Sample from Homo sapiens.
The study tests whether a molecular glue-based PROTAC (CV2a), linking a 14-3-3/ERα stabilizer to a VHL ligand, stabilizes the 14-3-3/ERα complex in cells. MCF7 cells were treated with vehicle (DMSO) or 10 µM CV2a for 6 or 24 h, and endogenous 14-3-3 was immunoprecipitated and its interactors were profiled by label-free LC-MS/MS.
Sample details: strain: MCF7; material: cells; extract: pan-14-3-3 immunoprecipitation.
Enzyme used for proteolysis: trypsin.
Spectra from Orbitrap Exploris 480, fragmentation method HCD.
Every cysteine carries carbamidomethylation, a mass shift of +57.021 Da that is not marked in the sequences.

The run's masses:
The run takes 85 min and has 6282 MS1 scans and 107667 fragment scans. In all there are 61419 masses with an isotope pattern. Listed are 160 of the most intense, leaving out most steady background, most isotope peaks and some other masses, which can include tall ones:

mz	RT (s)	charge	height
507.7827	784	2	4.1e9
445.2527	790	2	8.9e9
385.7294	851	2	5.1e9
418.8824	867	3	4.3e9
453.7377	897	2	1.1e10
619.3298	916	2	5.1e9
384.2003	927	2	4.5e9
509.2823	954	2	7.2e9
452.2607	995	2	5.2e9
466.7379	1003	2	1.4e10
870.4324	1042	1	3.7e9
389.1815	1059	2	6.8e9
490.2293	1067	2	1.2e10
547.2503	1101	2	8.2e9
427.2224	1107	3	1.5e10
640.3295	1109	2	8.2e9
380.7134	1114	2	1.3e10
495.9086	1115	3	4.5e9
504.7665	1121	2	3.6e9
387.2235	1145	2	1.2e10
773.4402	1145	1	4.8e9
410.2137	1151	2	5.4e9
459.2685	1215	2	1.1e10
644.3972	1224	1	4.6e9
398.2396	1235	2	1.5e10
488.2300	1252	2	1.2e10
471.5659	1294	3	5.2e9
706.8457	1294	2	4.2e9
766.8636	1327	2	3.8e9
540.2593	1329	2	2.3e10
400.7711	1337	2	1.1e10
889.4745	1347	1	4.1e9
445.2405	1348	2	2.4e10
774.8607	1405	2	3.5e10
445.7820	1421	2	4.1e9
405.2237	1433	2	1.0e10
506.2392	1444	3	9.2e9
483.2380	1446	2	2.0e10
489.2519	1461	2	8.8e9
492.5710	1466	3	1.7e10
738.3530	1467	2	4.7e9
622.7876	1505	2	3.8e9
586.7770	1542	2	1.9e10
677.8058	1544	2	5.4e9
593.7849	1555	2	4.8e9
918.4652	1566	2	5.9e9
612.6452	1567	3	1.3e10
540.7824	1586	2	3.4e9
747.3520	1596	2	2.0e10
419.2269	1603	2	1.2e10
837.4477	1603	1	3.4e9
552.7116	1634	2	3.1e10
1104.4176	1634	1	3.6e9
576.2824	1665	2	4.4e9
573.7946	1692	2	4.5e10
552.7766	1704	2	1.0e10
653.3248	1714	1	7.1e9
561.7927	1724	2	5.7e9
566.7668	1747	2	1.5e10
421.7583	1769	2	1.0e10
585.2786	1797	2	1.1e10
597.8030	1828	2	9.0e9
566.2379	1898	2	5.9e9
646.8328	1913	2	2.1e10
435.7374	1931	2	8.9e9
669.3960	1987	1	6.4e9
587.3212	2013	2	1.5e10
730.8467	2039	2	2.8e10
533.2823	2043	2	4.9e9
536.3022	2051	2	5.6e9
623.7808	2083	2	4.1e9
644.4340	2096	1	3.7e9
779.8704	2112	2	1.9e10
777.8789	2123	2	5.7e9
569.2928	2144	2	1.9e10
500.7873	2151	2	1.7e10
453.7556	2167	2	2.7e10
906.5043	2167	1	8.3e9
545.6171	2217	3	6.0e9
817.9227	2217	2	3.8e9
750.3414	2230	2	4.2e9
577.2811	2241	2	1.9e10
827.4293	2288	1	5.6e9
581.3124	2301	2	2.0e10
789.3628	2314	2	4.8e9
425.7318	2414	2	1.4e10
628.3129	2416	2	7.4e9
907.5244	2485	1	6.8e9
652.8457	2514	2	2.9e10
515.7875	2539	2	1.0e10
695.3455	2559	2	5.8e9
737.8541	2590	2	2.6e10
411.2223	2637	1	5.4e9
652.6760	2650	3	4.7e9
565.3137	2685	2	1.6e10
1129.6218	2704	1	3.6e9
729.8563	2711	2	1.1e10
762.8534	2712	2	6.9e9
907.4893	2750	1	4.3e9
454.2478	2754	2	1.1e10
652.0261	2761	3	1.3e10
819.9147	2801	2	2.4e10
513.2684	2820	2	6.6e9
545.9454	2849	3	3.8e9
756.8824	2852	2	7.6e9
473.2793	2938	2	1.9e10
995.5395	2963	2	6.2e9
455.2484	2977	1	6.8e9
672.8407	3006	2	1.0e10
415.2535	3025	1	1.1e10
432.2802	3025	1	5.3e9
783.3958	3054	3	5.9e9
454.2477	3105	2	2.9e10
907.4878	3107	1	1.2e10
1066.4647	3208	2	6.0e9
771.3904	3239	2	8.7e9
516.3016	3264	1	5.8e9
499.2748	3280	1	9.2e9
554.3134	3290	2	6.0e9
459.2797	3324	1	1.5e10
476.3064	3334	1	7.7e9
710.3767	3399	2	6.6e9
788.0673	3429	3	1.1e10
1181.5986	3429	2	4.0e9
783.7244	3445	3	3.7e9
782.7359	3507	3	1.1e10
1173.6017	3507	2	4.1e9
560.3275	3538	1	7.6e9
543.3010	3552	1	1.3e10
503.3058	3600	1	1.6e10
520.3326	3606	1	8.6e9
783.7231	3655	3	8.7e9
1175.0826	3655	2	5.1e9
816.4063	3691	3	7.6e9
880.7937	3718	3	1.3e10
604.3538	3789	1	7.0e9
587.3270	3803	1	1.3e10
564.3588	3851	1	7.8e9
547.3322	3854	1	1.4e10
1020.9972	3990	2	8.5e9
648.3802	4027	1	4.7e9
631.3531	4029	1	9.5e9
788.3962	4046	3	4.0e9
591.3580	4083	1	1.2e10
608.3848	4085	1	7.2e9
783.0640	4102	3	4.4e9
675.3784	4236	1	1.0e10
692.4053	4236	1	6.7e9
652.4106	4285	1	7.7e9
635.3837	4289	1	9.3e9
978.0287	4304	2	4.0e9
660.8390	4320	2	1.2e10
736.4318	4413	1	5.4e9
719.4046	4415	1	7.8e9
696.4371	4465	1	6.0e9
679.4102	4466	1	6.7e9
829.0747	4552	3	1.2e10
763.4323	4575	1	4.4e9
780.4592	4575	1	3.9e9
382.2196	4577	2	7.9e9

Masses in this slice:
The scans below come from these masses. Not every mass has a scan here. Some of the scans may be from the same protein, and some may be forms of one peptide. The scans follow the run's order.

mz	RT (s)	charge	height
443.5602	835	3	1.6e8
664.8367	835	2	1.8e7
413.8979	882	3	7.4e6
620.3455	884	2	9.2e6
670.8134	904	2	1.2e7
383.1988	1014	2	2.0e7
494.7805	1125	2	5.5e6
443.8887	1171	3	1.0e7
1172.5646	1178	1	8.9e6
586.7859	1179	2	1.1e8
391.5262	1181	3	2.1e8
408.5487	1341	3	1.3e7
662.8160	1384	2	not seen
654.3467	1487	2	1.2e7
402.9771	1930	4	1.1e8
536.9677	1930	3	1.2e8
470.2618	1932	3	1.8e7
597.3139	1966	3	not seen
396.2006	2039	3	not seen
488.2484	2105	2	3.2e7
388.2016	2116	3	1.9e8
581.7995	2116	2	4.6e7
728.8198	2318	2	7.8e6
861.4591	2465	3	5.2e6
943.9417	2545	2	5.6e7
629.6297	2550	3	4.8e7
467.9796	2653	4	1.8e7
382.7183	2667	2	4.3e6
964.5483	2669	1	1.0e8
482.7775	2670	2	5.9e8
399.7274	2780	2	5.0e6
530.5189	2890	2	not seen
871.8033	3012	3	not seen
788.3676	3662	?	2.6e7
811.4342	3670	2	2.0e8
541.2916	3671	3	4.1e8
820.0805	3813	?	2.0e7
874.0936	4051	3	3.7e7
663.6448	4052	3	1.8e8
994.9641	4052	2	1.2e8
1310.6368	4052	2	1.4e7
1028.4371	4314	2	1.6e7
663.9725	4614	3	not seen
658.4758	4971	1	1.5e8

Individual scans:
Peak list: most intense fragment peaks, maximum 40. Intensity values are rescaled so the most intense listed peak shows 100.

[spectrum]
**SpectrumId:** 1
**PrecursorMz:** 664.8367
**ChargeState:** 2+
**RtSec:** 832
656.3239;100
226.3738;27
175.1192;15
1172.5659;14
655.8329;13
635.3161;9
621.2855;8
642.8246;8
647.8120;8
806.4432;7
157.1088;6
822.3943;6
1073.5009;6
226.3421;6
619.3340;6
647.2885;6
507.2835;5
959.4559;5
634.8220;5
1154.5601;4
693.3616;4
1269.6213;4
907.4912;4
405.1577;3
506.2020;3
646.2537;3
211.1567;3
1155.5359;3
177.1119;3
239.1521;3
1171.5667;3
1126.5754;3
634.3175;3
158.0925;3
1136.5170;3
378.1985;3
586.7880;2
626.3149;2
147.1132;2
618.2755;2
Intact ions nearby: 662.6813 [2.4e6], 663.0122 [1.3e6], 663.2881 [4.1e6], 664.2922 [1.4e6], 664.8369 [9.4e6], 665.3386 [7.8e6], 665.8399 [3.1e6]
Ranked matches:
1) RVNHWLTCSR, secure, 99%
Source protein: Unconventional myosin-VI (MYO6, Q9UM54)
Identified fragments:
ion	m/z
y1-H2O+	157.11
y1-NH3+	158.09
y1+	175.12
b2-NH3+	239.15
y3-NH3+	405.16
y4-NH3+	506.20
b4+	507.28
y9++	586.79
precursor-H2O++	655.83
precursor-NH3++	656.32
b5+	693.36
b6+	806.44
y6+	822.39
b7+	907.49
y7+	959.46
y8+	1073.50
b9+	1154.56
y9-NH3+	1155.54
y9+	1172.57

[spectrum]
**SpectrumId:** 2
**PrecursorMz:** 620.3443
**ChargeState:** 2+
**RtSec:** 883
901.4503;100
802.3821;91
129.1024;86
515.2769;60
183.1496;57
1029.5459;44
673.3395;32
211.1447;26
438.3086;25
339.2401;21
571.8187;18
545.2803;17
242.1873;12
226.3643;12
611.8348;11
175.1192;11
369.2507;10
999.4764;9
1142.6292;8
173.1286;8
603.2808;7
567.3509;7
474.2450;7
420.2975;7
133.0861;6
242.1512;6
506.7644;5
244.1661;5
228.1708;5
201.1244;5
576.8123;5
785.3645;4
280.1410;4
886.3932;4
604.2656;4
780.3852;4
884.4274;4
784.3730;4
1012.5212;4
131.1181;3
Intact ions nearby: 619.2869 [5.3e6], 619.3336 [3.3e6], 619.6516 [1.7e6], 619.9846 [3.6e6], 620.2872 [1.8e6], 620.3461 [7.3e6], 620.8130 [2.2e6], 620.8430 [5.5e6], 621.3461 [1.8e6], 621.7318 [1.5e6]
Ranked matches:
1) PLKVEQANNAR, secure, 99%
Source protein: Unconventional myosin-VI (MYO6, Q9UM54)
Identified fragments:
ion	m/z
y1+	175.12
a2+	183.15
b2+	211.14
internal KV	228.17
internal LK	242.19
b3+	339.24
b4-H2O+	420.30
b4+	438.31
y4+	474.25
y9-NH3++	506.76
y9++	515.28
y5+	545.28
b5+	567.35
y10++	571.82
precursor-NH3++	611.83
y6+	673.34
y7-H2O+	784.37
y7+	802.38
y8-NH3+	884.43
y8+	901.45
y9-NH3+	1012.52
y9+	1029.55
y10+	1142.63

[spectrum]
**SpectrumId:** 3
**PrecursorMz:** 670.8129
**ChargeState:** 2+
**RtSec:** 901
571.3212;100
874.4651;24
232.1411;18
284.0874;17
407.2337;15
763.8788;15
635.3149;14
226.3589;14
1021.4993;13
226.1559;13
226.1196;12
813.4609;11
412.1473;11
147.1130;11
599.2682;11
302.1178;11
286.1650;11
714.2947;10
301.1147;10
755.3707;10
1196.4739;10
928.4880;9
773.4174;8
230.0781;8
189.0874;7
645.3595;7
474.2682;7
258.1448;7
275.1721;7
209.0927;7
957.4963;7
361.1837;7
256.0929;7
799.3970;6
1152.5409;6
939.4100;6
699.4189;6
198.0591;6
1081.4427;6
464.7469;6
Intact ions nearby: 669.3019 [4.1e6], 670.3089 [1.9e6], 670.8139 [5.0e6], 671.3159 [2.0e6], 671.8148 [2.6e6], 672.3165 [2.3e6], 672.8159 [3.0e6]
Ranked matches:
1) STMM(ox)TQEQIQK, secure, 99%
Source protein: Unconventional myosin-VI (MYO6, Q9UM54)
Identified fragments:
ion	m/z
y1+	147.11
b2+	189.09
y2-NH3+	258.14
y2+	275.17
b3-H2O+	302.12
y5+	645.36
y6+	773.42
y7+	874.47
y8-CH4SO+	957.50
y8+	1021.50
y9+	1152.54

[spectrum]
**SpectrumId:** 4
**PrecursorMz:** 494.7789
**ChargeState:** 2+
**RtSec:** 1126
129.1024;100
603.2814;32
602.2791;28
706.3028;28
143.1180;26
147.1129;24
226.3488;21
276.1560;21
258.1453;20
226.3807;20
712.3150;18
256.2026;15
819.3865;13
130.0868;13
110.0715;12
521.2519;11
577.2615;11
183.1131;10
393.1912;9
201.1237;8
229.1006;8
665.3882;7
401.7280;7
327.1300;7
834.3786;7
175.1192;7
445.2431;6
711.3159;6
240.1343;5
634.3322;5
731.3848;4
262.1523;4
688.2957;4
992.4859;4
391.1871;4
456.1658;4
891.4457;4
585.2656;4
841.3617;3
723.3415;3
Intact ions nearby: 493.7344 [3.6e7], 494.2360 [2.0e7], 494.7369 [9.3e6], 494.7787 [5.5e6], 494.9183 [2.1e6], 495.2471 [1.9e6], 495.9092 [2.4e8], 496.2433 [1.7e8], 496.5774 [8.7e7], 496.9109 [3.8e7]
Ranked matches:
1) VSHYLLEK, secure, 99%
Source protein: Unconventional myosin-VI (MYO6, Q9UM54)
Identified fragments:
ion	m/z
imm. H	110.07
y1-H2O+	129.10
y1-NH3+	130.09
y1+	147.11
y2-H2O+	258.15
y2+	276.16
y6++	401.73
y7++	445.24
y5+	665.39

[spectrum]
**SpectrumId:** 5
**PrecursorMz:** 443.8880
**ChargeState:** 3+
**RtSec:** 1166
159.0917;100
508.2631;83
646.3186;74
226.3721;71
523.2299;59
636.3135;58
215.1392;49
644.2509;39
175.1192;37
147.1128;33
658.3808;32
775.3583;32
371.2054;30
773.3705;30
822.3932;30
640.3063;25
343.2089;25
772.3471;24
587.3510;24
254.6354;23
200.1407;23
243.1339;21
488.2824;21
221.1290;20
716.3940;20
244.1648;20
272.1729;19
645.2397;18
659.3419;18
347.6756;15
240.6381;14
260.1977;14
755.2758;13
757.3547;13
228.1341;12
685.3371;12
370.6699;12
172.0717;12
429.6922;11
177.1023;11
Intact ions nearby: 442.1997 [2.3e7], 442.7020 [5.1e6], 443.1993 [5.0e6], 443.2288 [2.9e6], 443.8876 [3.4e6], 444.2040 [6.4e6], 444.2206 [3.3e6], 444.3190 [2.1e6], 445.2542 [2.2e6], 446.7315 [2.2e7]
Against scan 1, this peptide measures about 0.98 Da heavier. Shared peaks include scan 1's y1+ and y6+. Shifted by that mass: that scan's b4+ to 508.26.
Ranked matches:
1) RVN(deam)HWLTCSR, probable, 95%
Source protein: Unconventional myosin-VI (MYO6, Q9UM54)
Identified fragments:
ion	m/z
imm. W	159.09
y1+	175.12
b3-H2O++	177.10
b4++	254.64
a3+	343.21
b5++	347.68
b3+	371.21
b4+	508.26
y4+	523.23
y5+	636.31
y6+	822.39

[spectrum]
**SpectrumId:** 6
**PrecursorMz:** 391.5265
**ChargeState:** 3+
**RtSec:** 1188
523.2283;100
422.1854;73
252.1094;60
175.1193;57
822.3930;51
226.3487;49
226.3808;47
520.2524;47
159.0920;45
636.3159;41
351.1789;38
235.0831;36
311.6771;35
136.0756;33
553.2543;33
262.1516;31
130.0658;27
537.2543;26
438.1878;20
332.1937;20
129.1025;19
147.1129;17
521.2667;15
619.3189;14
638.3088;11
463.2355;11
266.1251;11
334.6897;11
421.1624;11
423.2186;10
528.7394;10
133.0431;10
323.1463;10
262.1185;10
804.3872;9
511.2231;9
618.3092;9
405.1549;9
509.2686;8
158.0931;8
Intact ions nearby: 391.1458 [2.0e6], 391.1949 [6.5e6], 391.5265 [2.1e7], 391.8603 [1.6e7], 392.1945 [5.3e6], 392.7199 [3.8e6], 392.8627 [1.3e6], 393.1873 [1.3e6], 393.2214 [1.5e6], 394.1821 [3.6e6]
Against scan 1, the neutral mass is about 156.10 Da lighter. Shared peaks include that scan's y1+ and y6+. Shifted by that mass: scan 1's b4+ to 351.18 (b3+ here), b5+ to 537.25 (b4+ here).
Ranked matches:
1) VNHWLTCSR, secure, 99%
Source protein: Unconventional myosin-VI (MYO6, Q9UM54)
Identified fragments:
ion	m/z
imm. C(cam)	133.04
y1-NH3+	158.09
imm. W	159.09
y1+	175.12
internal NH	252.11
y4++	262.12
y2+	262.15
b3+	351.18
y3-NH3+	405.15
y3+	422.19
internal NHW	438.19
y4+	523.23
y8-NH3++	528.74
b4+	537.25
y5-H2O+	618.31
y5+	636.32
y6-H2O+	804.39
y6+	822.39

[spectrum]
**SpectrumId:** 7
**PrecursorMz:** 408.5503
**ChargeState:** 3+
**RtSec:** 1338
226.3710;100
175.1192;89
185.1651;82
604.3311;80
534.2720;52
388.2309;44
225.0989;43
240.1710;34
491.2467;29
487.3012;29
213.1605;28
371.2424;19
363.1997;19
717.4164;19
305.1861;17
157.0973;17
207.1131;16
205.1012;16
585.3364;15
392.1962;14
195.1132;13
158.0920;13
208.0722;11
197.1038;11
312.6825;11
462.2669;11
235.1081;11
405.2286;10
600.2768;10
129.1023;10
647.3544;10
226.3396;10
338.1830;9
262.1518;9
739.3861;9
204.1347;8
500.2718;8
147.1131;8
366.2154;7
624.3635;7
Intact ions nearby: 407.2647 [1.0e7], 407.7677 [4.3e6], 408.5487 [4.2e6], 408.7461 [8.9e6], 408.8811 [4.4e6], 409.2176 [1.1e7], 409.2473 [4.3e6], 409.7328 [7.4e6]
Ranked matches:
1) SHLFDHVVNR, secure, 99%
Source protein: Unconventional myosin-VI (MYO6, Q9UM54)
Identified fragments:
ion	m/z
y1-NH3+	158.09
y1+	175.12
a2+	197.10
b2+	225.10
y5++	312.68
b3+	338.18
y3+	388.23
y4+	487.30
y8++	500.27
b5+	600.28
y5+	624.36
y6+	739.39

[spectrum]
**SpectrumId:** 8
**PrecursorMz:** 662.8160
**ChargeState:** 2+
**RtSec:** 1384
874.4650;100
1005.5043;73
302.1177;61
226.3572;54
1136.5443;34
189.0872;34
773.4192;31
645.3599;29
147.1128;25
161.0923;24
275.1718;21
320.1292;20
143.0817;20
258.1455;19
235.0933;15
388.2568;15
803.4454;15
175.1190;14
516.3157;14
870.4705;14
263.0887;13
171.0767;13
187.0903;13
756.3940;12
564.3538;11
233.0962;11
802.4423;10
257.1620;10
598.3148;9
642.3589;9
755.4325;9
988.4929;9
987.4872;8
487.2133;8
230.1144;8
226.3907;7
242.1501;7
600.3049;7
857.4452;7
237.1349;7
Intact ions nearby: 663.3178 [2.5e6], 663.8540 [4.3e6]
Compared with scan 3, the neutral mass is about 15.99 Da lighter. Shared peaks include scan 3's b2+, y1+, y2+, y5+, y6+ and y7+. Shifted by that mass: that scan's y8+ to 1005.50, y9+ to 1136.54.
Ranked matches:
1) STMMTQEQIQK, secure, 99%
Source protein: Unconventional myosin-VI (MYO6, Q9UM54)
Identified fragments:
ion	m/z
y1+	147.11
a2+	161.09
b2-H2O+	171.08
b2+	189.09
internal TQ	230.11
internal TM	233.10
internal MM-CO	235.09
internal QI	242.15
y2-H2O+	257.16
y2-NH3+	258.15
internal MM	263.09
y2+	275.17
b3-H2O+	302.12
b3+	320.13
y3+	388.26
internal TQEQ	487.21
y4+	516.32
y5+	645.36
y6-NH3+	756.39
y6+	773.42
y7-NH3+	857.45
y7+	874.47
y8-H2O+	987.49
y8-H2O+ iso1	988.49
y8+	1005.50
y9+	1136.54

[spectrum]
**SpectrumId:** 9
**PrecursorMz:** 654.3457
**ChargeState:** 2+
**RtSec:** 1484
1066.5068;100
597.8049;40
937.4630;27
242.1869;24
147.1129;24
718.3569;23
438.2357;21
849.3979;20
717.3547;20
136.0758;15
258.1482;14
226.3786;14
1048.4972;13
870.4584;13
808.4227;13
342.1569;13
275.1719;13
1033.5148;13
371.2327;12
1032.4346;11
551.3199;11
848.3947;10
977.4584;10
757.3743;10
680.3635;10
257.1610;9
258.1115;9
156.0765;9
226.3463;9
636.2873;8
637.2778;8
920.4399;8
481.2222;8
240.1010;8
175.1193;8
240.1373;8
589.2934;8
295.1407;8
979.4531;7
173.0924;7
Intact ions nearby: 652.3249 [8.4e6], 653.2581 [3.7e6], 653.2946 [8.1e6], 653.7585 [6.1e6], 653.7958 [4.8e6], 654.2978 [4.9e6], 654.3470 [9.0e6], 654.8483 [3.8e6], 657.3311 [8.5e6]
Ranked matches:
1) LKEEQELYQK, secure, 99%
Source protein: Unconventional myosin-VI (MYO6, Q9UM54)
Identified fragments:
ion	m/z
imm. Y	136.08
y1+	147.11
b2+	242.19
y2-H2O+	257.16
internal EQ	258.11
y2-NH3+	258.15
y2+	275.17
b3+	371.23
y3+	438.24
y4+	551.32
y9-NH3++	589.29
y9++	597.80
y5+	680.36
b6+	757.37
y6+	808.42
b7+	870.46
y7-NH3+	920.44
y7+	937.46
b8+	1033.51
y8-H2O+	1048.50
y8+	1066.51

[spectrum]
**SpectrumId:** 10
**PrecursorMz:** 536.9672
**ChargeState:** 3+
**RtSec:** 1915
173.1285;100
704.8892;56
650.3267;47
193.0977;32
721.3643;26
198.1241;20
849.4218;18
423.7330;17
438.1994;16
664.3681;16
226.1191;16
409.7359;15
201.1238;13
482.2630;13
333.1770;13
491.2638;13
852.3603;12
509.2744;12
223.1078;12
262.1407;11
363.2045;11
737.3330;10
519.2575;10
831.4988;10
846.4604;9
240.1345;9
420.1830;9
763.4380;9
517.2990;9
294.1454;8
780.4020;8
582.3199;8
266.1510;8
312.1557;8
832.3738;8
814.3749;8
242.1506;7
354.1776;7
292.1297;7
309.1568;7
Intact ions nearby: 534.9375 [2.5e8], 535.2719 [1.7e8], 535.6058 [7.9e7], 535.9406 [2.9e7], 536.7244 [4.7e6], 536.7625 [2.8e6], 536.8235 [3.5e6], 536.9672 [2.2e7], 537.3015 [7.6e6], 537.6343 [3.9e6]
Ranked matches:
1) SLGTRPPHVFAIADK, secure, 99%
Source protein: Unconventional myosin-VI (MYO6, Q9UM54)
Identified fragments:
ion	m/z
a2+	173.13
b2+	201.12
b3-H2O+	240.13
y2+	262.14
y3+	333.18
b8++	423.73
y5+	517.30
b11++	582.32
y6+	664.37
y13++	704.89
y7+	763.44
b8+	846.46

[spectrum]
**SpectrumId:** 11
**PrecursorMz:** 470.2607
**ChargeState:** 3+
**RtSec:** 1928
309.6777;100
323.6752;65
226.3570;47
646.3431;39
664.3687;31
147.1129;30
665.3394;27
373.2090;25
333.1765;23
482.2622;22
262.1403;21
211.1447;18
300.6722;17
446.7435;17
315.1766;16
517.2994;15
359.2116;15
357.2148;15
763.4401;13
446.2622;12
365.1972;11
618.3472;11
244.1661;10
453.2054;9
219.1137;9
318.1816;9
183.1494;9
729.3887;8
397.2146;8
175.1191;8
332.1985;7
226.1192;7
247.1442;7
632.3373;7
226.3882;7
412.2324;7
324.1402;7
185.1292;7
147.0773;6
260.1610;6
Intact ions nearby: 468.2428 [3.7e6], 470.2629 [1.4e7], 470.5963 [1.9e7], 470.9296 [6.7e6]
Compared with scan 10, the neutral mass is about 200.12 Da lighter. The two peak together, so the shorter may have broken off the longer in the ion source. The peaks in common include that scan's y2+, y3+, y5+, y6+ and y7+. Moved by the same mass, divided by the ion's charge: that scan's b8+ to 646.34 (b6+ here), b8++ to 323.68 (b6++ here), b11++ to 482.26 (b9++ here).
Ranked matches:
1) GTRPPHVFAIADK, secure, 99%
Source protein: Unconventional myosin-VI (MYO6, Q9UM54)
Identified fragments:
ion	m/z
y1+	147.11
internal AI	185.13
internal FA	219.11
internal VF	247.14
y2+	262.14
b3+	315.18
internal VFA	318.18
b6++	323.68
internal FAI	332.20
y3+	333.18
b7++	373.21
b4+	412.23
y4+	446.26
b8++	446.74
b9++	482.26
y5+	517.30
a6+	618.35
b6+	646.34
y6+	664.37
y7+	763.44

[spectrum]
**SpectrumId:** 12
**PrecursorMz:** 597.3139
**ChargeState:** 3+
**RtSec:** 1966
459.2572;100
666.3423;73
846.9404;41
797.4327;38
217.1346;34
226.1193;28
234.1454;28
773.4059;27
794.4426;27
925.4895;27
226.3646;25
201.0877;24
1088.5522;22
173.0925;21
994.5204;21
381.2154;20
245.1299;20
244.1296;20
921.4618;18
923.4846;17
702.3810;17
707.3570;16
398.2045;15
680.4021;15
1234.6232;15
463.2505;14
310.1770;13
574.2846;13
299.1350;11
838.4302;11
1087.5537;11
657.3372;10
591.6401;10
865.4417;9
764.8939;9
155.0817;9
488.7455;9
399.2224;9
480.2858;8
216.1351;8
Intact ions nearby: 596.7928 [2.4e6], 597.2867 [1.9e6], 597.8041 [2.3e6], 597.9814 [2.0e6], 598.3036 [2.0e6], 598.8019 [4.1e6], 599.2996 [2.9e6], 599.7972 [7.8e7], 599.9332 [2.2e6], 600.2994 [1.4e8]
Ranked matches:
1) PFIRPADQYKDPQSK, secure, 99%
Source protein: Unconventional myosin-VI (MYO6, Q9UM54)
Identified fragments:
ion	m/z
y3-NH3++	173.09
y2-H2O+	216.14
a2+	217.13
internal PQ	226.12
y2+	234.15
internal KD	244.13
b2+	245.13
b7++	399.22
y4+	459.26
b8++	463.25
y8-NH3++	488.75
y5+	574.28
precursor-NH3+++	591.64
b11-H2O++	657.34
b11++	666.34
y6+	702.38
y13-NH3++	764.89
y13++	773.41
b7+	797.43
y14-NH3++	838.43
y14++	846.94
y7+	865.44
b8+	925.49
b9+	1088.55

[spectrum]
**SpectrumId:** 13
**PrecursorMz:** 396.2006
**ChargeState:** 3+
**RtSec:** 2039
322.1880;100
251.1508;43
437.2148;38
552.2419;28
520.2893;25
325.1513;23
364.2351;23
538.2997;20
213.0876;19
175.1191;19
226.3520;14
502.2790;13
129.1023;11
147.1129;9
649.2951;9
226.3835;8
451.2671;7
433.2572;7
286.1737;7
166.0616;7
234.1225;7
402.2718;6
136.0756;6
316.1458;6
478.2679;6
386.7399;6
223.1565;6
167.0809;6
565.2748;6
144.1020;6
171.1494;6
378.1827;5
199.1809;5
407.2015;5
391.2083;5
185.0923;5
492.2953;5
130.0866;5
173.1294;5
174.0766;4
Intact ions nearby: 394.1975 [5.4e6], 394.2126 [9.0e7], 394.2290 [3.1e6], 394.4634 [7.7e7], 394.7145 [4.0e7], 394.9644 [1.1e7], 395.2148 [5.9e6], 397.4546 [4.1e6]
Ranked matches:
1) LHLSSPDN(deam)FR, secure, 99%
Source protein: Unconventional myosin-VI (MYO6, Q9UM54)
Identified fragments:
ion	m/z
internal SP-H2O	167.08
y1+	175.12
internal SP	185.09
internal PD	213.09
a2+	223.16
b2+	251.15
y5-H2O++	316.15
y2+	322.19
y5++	325.15
b3+	364.24
b4-H2O+	433.26
y3+	437.21
b4+	451.27
b5-H2O+	520.29
b5+	538.30
y4+	552.24
y5+	649.30

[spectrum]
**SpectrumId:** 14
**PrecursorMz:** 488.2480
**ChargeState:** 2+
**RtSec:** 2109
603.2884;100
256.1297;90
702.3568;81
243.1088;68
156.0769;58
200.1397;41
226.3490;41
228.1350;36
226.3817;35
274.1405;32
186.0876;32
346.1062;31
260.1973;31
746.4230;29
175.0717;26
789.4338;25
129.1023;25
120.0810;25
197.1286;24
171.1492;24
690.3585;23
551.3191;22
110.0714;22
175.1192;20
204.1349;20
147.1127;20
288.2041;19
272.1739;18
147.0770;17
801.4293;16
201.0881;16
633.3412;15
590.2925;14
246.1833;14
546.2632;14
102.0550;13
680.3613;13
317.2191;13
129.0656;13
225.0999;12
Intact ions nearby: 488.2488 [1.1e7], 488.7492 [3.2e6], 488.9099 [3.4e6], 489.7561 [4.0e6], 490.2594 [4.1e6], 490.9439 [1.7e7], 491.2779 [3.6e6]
Ranked matches:
1) SSVVGGFVSH, secure, 99%
Source protein: Unconventional myosin-VI (MYO6, Q9UM54)
Identified fragments:
ion	m/z
imm. H	110.07
imm. F	120.08
a2+	147.08
y1+	156.08
b2+	175.07
y2-H2O+	225.10
y2+	243.11
b3-H2O+	256.13
b3+	274.14
y5+	546.26
y6+	603.29
y7+	702.36
y8+	801.43

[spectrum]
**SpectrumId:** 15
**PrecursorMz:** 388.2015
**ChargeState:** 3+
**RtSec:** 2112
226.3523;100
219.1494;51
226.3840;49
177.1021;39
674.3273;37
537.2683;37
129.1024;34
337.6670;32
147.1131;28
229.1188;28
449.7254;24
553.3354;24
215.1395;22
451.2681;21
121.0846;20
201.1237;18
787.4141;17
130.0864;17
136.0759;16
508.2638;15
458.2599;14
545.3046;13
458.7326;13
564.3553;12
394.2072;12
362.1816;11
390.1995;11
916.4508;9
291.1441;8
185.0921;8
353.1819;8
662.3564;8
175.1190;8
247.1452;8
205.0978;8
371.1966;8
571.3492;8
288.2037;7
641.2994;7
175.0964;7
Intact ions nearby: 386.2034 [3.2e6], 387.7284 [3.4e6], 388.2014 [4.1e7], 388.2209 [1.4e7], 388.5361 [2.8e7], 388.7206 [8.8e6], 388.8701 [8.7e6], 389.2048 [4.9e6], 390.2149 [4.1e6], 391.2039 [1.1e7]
Ranked matches:
1) FVEIHFNEK, secure, 99%
Source protein: Unconventional myosin-VI (MYO6, Q9UM54)
Identified fragments:
ion	m/z
y1-H2O+	129.10
y1-NH3+	130.09
y1+	147.11
a2+	219.15
b2+	247.15
y5++	337.67
y3+	390.20
y6++	394.21
y7-H2O++	449.73
y7++	458.73
y8++	508.26
y4+	537.27
y5+	674.33
y6+	787.41
y7+	916.45

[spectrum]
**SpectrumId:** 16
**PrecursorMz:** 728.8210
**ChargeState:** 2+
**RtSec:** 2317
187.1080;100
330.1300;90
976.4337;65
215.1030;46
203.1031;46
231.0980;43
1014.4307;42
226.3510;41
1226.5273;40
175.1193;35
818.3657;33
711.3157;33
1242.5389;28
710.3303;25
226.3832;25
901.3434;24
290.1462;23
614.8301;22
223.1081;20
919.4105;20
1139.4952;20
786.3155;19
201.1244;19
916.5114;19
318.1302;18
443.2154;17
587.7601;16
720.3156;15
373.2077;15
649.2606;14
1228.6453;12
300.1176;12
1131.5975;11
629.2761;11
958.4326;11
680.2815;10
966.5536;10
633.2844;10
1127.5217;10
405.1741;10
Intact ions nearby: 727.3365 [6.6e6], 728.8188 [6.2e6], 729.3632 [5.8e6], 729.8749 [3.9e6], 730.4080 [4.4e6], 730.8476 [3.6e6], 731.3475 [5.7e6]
Ranked matches: unassigned

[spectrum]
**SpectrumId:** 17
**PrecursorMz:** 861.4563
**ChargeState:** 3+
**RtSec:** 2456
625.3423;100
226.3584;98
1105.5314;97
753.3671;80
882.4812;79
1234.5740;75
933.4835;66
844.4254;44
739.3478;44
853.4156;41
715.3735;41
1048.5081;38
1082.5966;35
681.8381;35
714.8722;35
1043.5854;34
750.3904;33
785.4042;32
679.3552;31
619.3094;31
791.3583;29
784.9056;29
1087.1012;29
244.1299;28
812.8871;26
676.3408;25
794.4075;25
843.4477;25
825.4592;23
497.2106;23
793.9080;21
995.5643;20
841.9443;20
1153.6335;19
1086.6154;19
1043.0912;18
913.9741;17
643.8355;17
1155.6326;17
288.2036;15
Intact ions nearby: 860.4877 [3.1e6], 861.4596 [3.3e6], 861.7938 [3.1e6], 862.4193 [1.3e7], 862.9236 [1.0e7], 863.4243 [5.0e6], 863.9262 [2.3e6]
Ranked matches:
1) GSQHSPTRPPVAAAAASLGSLPGPGAAR picked at isotope +1, probable, 90%
Source protein: Glucocorticoid-induced transcript 1 protein (GLCCI1, Q86VQ1)
Identified fragments:
ion	m/z
b5+	497.21
y7+	625.34
b13++	643.84
b14++	679.36
b15++	714.87
b15++ iso1	715.37
b16++	750.39
b17-H2O++	784.91
b17-H2O++ iso1	785.40
b17++	793.91
b17++ iso1	794.41
y9+	825.46
y10+	882.48
y11+	995.56
y23++	1043.09
y23++ iso1	1043.59
y12+	1082.60
y13+	1153.63

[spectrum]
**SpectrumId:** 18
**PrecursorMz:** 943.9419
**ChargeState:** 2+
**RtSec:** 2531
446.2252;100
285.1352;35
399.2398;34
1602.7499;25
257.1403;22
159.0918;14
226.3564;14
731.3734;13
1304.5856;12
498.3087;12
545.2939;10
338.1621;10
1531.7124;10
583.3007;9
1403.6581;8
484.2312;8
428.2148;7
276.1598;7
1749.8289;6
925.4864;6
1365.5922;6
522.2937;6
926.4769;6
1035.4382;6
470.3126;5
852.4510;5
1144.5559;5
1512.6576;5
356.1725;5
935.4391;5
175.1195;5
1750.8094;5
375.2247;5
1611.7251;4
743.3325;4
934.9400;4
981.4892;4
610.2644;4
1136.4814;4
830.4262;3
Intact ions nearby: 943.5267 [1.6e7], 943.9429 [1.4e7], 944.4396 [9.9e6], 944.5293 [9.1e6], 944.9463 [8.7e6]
Ranked matches:
1) HFAGAVCYETTQFVEK, secure, 99%
Source protein: Unconventional myosin-VI (MYO6, Q9UM54)
Identified fragments:
ion	m/z
a2+	257.14
b2+	285.14
b3-H2O+	338.16
b3+	356.17
y3+	375.22
b5+	484.23
y4+	522.29
b6+	583.30
b11-H2O++	610.26
b7+	743.33
y7+	852.45
precursor-H2O++	934.94
precursor-H2O++ iso1	935.44
y8+	981.49
b9+	1035.44
b10+	1136.48
y9+	1144.56
y10+	1304.59
b12+	1365.59
y11+	1403.66
b13+	1512.66
y13+	1531.71
y14+	1602.75
b14+	1611.73
y15+	1749.83

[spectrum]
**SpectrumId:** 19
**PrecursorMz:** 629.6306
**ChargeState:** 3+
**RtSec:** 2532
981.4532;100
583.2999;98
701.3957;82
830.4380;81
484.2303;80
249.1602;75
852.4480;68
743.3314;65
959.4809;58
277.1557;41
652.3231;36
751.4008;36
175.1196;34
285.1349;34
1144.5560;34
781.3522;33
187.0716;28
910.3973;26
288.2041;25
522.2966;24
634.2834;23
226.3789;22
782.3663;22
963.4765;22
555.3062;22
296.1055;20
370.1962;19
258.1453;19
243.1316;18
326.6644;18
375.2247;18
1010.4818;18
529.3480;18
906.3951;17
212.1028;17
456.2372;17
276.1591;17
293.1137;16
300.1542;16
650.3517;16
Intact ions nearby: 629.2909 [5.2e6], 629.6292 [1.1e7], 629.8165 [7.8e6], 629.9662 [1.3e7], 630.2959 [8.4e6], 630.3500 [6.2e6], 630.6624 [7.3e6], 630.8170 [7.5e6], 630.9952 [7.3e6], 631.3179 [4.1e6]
The same neutral mass as scan 18, at another charge and at about the same time. Shared peaks include that scan's b2+, b5+, b6+, b7+, y3+, y4+, y7+ and y9+.
Ranked matches:
1) HFAGAVCYETTQFVEK, secure, 99%
Source protein: Unconventional myosin-VI (MYO6, Q9UM54)
Identified fragments:
ion	m/z
y2-H2O+	258.15
y2+	276.16
b2+	285.13
y3+	375.22
a5+	456.24
b5+	484.23
y4+	522.30
a6+	555.31
b6+	583.30
y5+	650.35
b7+	743.33
y6+	751.40
y7+	852.45
b8+	906.40
y8-H2O+	963.48
y9+	1144.56

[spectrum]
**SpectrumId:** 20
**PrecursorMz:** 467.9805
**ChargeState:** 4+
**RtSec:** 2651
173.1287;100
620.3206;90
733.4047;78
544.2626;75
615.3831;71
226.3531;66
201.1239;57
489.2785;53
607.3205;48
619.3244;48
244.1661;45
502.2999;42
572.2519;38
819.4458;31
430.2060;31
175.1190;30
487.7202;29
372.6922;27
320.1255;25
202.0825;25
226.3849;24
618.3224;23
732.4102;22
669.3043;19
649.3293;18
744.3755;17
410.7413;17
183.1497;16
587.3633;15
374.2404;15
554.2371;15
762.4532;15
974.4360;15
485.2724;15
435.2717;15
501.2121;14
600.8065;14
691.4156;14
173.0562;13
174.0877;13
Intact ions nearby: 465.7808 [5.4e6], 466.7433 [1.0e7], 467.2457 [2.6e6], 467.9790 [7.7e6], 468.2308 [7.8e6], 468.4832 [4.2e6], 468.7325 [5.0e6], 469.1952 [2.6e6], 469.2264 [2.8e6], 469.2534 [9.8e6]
Ranked matches:
1) AGS(-h2o)MKDPLLDDHGDFIR, uncertain, 50%
2) AGSMKD(-h2o)PLLDDHGDFIR, outside chance, 35%
3) none of these, outside chance, 15%
Source protein: Unconventional myosin-VI (MYO6, Q9UM54)
Identified fragments for the leading candidate:
ion	m/z
y1+	175.12
internal GDF	320.13
y6++	372.69
y7++	430.21
y3+	435.27
y8++	487.72
y9++	544.26
b6-H2O+	554.24
b6+	572.25
y10++	600.81
y5+	607.32
y11++	649.33
b7+	669.30
y6+	744.38
y8+	974.44

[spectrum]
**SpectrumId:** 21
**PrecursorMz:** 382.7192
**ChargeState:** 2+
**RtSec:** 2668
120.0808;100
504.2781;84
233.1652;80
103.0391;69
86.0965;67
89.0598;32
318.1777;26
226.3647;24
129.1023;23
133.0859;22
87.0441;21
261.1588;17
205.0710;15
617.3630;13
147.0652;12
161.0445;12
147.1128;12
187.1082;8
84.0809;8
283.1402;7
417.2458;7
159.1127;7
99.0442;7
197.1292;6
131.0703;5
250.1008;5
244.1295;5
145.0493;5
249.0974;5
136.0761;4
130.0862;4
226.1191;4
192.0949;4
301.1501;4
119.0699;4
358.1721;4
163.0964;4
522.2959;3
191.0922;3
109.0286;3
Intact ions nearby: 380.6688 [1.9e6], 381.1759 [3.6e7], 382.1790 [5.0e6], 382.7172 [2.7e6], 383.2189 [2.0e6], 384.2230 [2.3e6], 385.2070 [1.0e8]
Ranked matches:
1) FISVGNK, secure, 99%
Source protein: Unconventional myosin-VI (MYO6, Q9UM54)
Identified fragments:
ion	m/z
imm. K-NH3	84.08
imm. L/I	86.10
imm. F	120.08
y1-H2O+	129.10
y1-NH3+	130.09
y1+	147.11
internal SV-CO	159.11
internal SV	187.11
a2+	233.17
y2-NH3+	244.13
b2+	261.16
y3-NH3+	301.15
y3+	318.18
internal SVGN	358.17
y4+	417.25
b5+	504.28
y6+	617.36

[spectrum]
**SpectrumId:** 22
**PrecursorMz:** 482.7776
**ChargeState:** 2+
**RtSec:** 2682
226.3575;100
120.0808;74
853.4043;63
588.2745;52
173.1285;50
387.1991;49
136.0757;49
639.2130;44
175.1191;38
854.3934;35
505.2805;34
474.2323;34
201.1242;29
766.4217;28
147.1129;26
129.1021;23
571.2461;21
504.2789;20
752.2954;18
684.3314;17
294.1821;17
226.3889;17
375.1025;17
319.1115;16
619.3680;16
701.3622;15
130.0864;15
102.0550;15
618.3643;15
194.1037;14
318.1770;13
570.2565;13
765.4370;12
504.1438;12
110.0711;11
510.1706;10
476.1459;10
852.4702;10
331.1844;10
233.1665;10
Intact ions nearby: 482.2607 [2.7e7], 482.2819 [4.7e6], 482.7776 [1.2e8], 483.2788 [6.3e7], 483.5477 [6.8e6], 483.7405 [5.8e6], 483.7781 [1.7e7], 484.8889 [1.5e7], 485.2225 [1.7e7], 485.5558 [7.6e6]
Ranked matches:
1) LSFISVGNK, secure, 99%
Source protein: Unconventional myosin-VI (MYO6, Q9UM54)
Identified fragments:
ion	m/z
imm. F	120.08
y1-H2O+	129.10
y1-NH3+	130.09
y1+	147.11
a2+	173.13
b2+	201.12
y3+	318.18
y5+	504.28

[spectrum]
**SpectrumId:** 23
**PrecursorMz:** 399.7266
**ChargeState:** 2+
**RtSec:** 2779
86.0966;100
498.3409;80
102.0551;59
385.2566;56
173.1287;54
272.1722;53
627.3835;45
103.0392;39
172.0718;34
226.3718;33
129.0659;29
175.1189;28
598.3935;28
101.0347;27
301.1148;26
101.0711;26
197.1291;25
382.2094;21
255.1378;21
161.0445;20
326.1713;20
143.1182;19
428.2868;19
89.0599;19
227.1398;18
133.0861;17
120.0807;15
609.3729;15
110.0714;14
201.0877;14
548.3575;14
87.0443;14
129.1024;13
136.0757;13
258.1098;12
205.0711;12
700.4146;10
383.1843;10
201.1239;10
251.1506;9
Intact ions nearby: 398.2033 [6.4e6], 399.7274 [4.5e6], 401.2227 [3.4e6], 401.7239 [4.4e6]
Ranked matches:
1) (carb)-GAEILPR, probable, 85%
2) none of these, outside chance, 15%
Source protein: Unconventional myosin-VI (MYO6, Q9UM54)
Identified fragments:
ion	m/z
imm. L/I	86.10
b1+	101.03
imm. E	102.06
b2+	172.07
y1+	175.12
internal AE	201.09
y2+	272.17
b3+	301.11
y3+	385.26
y4+	498.34
y5-H2O+	609.37
y5+	627.38

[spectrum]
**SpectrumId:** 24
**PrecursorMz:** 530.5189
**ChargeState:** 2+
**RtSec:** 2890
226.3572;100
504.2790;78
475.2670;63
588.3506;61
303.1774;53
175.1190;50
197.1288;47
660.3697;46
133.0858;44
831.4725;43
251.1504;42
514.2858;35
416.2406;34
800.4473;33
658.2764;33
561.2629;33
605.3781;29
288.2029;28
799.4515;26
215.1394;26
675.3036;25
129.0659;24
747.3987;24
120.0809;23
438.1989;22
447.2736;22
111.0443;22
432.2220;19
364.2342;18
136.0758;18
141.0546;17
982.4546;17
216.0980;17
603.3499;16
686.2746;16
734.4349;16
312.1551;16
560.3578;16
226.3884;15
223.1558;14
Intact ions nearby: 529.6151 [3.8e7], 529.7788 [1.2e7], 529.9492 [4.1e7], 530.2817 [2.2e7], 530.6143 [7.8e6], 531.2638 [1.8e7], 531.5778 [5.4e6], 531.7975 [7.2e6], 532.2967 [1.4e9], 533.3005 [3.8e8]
Ranked matches: not identified

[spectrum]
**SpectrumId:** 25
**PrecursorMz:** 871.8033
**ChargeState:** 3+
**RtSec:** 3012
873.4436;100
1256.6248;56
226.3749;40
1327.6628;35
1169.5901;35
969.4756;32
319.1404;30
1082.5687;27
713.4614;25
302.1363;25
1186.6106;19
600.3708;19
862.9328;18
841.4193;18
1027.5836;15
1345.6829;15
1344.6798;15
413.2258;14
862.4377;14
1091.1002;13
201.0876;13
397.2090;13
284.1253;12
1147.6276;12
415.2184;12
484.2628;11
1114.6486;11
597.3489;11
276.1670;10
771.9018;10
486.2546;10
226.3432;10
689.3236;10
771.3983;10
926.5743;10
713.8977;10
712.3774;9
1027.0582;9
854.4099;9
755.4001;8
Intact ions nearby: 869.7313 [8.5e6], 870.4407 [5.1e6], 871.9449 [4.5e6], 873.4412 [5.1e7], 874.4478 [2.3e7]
Ranked matches:
1) GALQQGEAFQR(me)ALESELQQLRAR, outside chance, 10%
2) GALQQGEAFQRALESELQQLR(me)AR, outside chance, 10%
3) GALQQGE(me)AFQRALESELQQLRAR, outside chance, 5%
4) GALQQGEAFQRALESE(me)LQQLRAR, outside chance, 5%
5) none of these, favoured, 70%
Source protein: Pre-B-cell leukemia transcription factor-interacting protein 1 (PBXIP1, Q96AQ6), if the peptide is right
Identified fragments for the leading candidate:
ion	m/z
y20++	1186.61

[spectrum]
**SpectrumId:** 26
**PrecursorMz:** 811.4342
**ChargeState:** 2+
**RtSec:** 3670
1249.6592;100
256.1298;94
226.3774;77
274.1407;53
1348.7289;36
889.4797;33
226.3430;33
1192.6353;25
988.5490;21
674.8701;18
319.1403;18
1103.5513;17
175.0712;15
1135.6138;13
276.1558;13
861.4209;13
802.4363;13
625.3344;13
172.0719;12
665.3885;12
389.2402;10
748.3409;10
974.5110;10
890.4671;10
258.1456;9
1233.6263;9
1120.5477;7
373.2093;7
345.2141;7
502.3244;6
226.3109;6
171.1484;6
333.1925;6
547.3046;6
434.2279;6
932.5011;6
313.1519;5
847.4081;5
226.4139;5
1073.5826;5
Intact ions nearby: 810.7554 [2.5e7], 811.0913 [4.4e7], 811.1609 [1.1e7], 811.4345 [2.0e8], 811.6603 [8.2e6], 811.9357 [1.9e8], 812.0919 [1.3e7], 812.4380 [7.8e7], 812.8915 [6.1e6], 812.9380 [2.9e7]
Compared with scan 14, the neutral mass is about 646.37 Da heavier. The peaks in common include that scan's b2+ and b3+. Shifted by that mass: scan 14's y2+ to 889.48 (y7+ here), y5+ to 1192.64 (y10+ here), y6+ to 1249.66 (y11+ here), y7+ to 1348.73 (y12+ here).
Ranked matches:
1) SSVVGGFVSHYLLEK, secure, 99%
Source protein: Unconventional myosin-VI (MYO6, Q9UM54)
Identified fragments:
ion	m/z
b2+	175.07
b3-H2O+	256.13
y2-H2O+	258.15
b3+	274.14
y2+	276.16
a4+	345.21
b4+	373.21
y3+	389.24
y4+	502.32
y11++	625.33
y5+	665.39
y12++	674.87
y7+	889.48
y8+	988.55
b11+	1120.55
y9+	1135.61
y10+	1192.64
b12+	1233.63
y11+	1249.66
y12+	1348.73

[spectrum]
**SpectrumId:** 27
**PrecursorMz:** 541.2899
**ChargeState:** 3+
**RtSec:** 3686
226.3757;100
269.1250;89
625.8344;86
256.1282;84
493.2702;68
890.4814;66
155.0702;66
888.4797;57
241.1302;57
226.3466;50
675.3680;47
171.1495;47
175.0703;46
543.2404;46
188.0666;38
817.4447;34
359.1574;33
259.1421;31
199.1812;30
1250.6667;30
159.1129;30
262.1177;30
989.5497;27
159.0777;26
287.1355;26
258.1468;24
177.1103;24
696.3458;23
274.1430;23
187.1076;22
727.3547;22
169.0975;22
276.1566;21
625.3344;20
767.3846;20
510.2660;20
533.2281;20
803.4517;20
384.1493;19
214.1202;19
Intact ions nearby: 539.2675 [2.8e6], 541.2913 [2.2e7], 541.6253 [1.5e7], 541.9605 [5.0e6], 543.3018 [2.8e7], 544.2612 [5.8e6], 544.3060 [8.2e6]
The same neutral mass as scan 26, at another charge and at about the same time. Recurring here: that scan's b2+, b3+, y2+ and y11++.
Ranked matches:
1) SSVVGGFVSHYLLEK, probable, 90%
Source protein: Unconventional myosin-VI (MYO6, Q9UM54)
Identified fragments:
ion	m/z
b2+	175.07
b3-H2O+	256.13
y2-H2O+	258.15
b3+	274.14
y2+	276.16
y11++	625.33

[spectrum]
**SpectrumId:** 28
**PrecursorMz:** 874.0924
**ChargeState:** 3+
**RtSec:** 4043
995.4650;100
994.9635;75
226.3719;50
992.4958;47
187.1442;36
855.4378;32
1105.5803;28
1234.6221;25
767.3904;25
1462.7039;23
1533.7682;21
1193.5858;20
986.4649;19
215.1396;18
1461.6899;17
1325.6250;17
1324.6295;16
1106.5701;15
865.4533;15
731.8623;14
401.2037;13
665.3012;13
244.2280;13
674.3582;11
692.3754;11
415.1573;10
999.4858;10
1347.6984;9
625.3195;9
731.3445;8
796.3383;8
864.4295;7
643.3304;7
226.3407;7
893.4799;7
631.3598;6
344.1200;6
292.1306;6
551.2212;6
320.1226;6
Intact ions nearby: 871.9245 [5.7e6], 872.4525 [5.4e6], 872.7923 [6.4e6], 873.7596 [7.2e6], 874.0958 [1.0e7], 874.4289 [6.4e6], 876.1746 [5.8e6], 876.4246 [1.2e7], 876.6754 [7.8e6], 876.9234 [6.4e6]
Ranked matches:
1) QFVEKNNDALHMSLESLICESR, probable, 90%
Source protein: Unconventional myosin-VI (MYO6, Q9UM54)
Identified fragments:
ion	m/z
internal NND	344.12
internal NNDA	415.16
y4+	551.22
y12++	731.34
y7+	864.43
y17-NH3++	986.46
y17++	994.96
y17++ iso1	995.47
y9+	1106.57
y10+	1193.59
y11+	1324.63
y11+ iso1	1325.63
y12+	1461.69
y12+ iso1	1462.70

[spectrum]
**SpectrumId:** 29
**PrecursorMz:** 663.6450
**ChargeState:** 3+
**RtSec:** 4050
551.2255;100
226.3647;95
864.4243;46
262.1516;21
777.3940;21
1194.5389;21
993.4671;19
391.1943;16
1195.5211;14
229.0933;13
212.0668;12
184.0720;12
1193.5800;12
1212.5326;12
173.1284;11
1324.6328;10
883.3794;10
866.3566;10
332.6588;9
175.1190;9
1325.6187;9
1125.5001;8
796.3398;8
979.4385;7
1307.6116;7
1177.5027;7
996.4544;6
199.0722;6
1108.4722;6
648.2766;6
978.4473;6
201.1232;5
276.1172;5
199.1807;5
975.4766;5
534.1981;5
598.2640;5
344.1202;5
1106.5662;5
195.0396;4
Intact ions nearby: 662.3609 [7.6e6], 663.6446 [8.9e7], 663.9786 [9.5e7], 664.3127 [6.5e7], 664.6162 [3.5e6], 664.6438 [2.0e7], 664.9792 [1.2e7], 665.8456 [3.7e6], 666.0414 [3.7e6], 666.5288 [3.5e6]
Against scan 28, the neutral mass is about 631.34 Da lighter. The peaks in common include that scan's y4+, y7+, y10+ and y11+.
Ranked matches:
1) NNDALHMSLESLICESR, secure, 99%
Source protein: Unconventional myosin-VI (MYO6, Q9UM54)
Identified fragments:
ion	m/z
internal SL-CO	173.13
y1+	175.12
internal SL	201.12
b2-NH3+	212.07
b2+	229.09
y2+	262.15
y4++	276.12
y5++	332.66
b3+	344.12
y3+	391.19
y4-NH3+	534.20
y4+	551.23
b6-NH3+	648.28
y6+	777.39
b7+	796.34
y7+	864.42
b8+	883.38
b9-H2O+	978.45
b9-NH3+	979.44
y8+	993.47
b9+	996.45
b10-NH3+	1108.47
b10+	1125.50
y10+	1193.58
b11+	1212.53
b12-H2O+	1307.61
y11+	1324.63
b12+	1325.62

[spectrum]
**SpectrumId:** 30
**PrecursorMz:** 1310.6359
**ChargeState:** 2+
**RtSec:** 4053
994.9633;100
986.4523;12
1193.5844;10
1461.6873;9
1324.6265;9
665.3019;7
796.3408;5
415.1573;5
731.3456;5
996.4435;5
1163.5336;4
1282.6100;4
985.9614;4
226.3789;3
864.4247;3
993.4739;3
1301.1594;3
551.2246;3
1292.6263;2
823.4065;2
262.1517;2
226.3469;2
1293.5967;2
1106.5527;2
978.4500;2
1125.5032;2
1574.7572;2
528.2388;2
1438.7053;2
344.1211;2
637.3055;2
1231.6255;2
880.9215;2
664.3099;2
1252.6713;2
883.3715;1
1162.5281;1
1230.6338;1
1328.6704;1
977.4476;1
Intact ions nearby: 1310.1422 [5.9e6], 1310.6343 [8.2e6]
The same neutral mass as scan 28, in a different charge state and at about the same time. The peaks in common include scan 28's y4+, y7+, y9+, y10+, y11+, y12+, y12++ and y17++.
Ranked matches:
1) QFVEKNNDALHMSLESLICESR, secure, 99%
Source protein: Unconventional myosin-VI (MYO6, Q9UM54)
Identified fragments:
ion	m/z
y2+	262.15
internal NND	344.12
internal NNDA	415.16
y4+	551.22
y5+	664.31
y12++	731.35
y14++	823.41
y7+	864.42
y15++	880.92
y17-H2O++	985.96
y17-NH3++	986.45
y8+	993.47
y17++	994.96
y9+	1106.55
y10+	1193.58
y11+	1324.63
y12+	1461.69
y13+	1574.76

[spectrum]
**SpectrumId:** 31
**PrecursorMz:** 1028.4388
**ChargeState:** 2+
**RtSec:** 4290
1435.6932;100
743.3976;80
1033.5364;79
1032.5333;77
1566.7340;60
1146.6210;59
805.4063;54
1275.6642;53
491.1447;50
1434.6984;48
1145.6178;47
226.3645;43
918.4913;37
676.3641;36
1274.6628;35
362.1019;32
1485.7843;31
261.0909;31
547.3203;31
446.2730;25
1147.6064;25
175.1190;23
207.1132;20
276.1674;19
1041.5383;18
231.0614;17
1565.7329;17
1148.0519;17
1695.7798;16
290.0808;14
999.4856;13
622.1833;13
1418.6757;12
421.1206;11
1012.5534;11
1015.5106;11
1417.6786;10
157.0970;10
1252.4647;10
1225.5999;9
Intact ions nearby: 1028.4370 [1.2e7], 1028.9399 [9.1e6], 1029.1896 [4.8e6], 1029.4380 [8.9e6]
Ranked matches:
1) DDMEMCELNLEETGLTR, secure, 99%
Source protein: Unconventional myosin-VI (MYO6, Q9UM54)
Identified fragments:
ion	m/z
y1+	175.12
b2+	231.06
internal ME	261.09
y2+	276.17
internal CE	290.08
b3+	362.10
internal EMC	421.12
y4+	446.27
b4+	491.14
y5+	547.32
b5+	622.18
y6+	676.36
y7+	805.41
y8+	918.49
y9-NH3+	1015.51
y9+	1032.53
y9+ iso1	1033.54
y10+	1145.62
y10+ iso1	1146.62
y11+	1274.66
y11+ iso1	1275.66
y12+	1434.70
y13+	1565.73

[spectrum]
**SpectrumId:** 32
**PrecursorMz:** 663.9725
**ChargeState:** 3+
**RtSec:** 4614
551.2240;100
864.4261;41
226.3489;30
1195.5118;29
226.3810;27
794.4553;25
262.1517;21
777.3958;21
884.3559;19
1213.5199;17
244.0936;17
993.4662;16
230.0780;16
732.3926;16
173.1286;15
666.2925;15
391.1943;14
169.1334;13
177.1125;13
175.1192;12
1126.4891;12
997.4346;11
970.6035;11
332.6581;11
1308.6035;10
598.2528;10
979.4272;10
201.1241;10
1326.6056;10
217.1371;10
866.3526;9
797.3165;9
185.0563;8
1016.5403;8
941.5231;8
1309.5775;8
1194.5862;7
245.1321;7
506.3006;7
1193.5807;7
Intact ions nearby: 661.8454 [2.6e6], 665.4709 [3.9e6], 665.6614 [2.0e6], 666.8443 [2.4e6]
Against scan 29, the neutral mass is about 0.98 Da heavier. Shared peaks include that scan's y2+, y3+, y4+, y5++, y6+, y7+, y8+ and y10+. Moved by the same mass: scan 29's b2+ to 230.08, b7+ to 797.32, b8+ to 884.36, b9+ to 997.43, b10+ to 1126.49.
Ranked matches:
1) N(deam)NDALHMSLESLICESR, favoured, 75%
2) NN(deam)DALHMSLESLICESR, outside chance, 20%
Source protein: Unconventional myosin-VI (MYO6, Q9UM54)
Identified fragments for the leading candidate:
ion	m/z
internal SL-CO	173.13
y1+	175.12
internal SL	201.12
b2+	230.08
y2+	262.15
y5++	332.66
y3+	391.19
y4+	551.22
b11-H2O++	598.25
b6+	666.29
y6+	777.40
b7+	797.32
y7+	864.43
b8-H2O+	866.35
b8+	884.36
b9-H2O+	979.43
y8+	993.47
b9+	997.43
b10+	1126.49
y10+	1193.58
y10+ iso1	1194.59
b11-H2O+	1195.51
b11+	1213.52
b12-H2O+	1308.60
b12-NH3+	1309.58
b12+	1326.61

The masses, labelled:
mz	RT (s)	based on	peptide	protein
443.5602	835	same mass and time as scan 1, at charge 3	RVNHWLTCSR	MYO6
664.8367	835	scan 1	RVNHWLTCSR	MYO6
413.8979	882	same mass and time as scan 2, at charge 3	PLKVEQANNAR	MYO6
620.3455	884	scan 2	PLKVEQANNAR	MYO6
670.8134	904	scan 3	STMM(ox)TQEQIQK	MYO6
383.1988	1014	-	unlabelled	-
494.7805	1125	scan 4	VSHYLLEK	MYO6
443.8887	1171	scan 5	RVN(deam)HWLTCSR	MYO6
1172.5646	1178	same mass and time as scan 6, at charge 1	VNHWLTCSR	MYO6
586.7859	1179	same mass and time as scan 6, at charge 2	VNHWLTCSR	MYO6
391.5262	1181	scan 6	VNHWLTCSR	MYO6
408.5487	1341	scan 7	SHLFDHVVNR	MYO6
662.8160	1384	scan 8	STMMTQEQIQK	MYO6
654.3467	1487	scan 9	LKEEQELYQK	MYO6
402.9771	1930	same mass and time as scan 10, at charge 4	SLGTRPPHVFAIADK	MYO6
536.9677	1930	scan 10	SLGTRPPHVFAIADK	MYO6
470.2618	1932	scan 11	GTRPPHVFAIADK	MYO6
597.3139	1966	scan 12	PFIRPADQYKDPQSK	MYO6
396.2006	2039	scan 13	LHLSSPDN(deam)FR	MYO6
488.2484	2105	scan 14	SSVVGGFVSH	MYO6
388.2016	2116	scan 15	FVEIHFNEK	MYO6
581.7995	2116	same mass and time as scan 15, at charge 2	FVEIHFNEK	MYO6
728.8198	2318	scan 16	unlabelled	-
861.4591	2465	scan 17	GSQHSPTRPPVAAAAASLGSLPGPGAAR picked at isotope +1	GLCCI1
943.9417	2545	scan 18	HFAGAVCYETTQFVEK	MYO6
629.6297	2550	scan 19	HFAGAVCYETTQFVEK	MYO6
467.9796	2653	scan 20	AGS(-h2o)MKDPLLDDHGDFIR (site uncertain)	MYO6
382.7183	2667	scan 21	FISVGNK	MYO6
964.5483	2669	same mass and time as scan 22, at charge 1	LSFISVGNK	MYO6
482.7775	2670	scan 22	LSFISVGNK	MYO6
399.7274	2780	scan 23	(carb)-GAEILPR	MYO6
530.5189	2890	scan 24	unlabelled	-
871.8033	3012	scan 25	GALQQGEAFQR(me)ALESELQQLRAR (only a guess)	PBXIP1, if the peptide is right
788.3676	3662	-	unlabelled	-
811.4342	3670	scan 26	SSVVGGFVSHYLLEK	MYO6
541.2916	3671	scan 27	SSVVGGFVSHYLLEK	MYO6
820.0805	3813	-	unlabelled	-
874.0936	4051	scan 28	QFVEKNNDALHMSLESLICESR	MYO6
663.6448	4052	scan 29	NNDALHMSLESLICESR	MYO6
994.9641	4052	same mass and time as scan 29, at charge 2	NNDALHMSLESLICESR	MYO6
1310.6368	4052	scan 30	QFVEKNNDALHMSLESLICESR	MYO6
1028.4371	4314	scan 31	DDMEMCELNLEETGLTR	MYO6
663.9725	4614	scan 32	N(deam)NDALHMSLESLICESR (site uncertain)	MYO6
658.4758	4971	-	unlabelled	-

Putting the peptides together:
- Scans 1, 2, 3, 4, 5, 6, 7, 8, 9, 10, 11, 12, 13, 14, 15, 18, 19, 20, 21, 22, 23, 26, 27, 28, 29, 30, 31 and 32: 22 peptides of Unconventional myosin-VI (MYO6, Q9UM54). These scans cover residues 119-133, 209-232, 263-272, 303-319, 410-420, 429-438, 489-498, 581-613, 638-646, 783-792, 887-897, 1183-1197, 1231-1247 and 1250-1256 of its 1294 residues.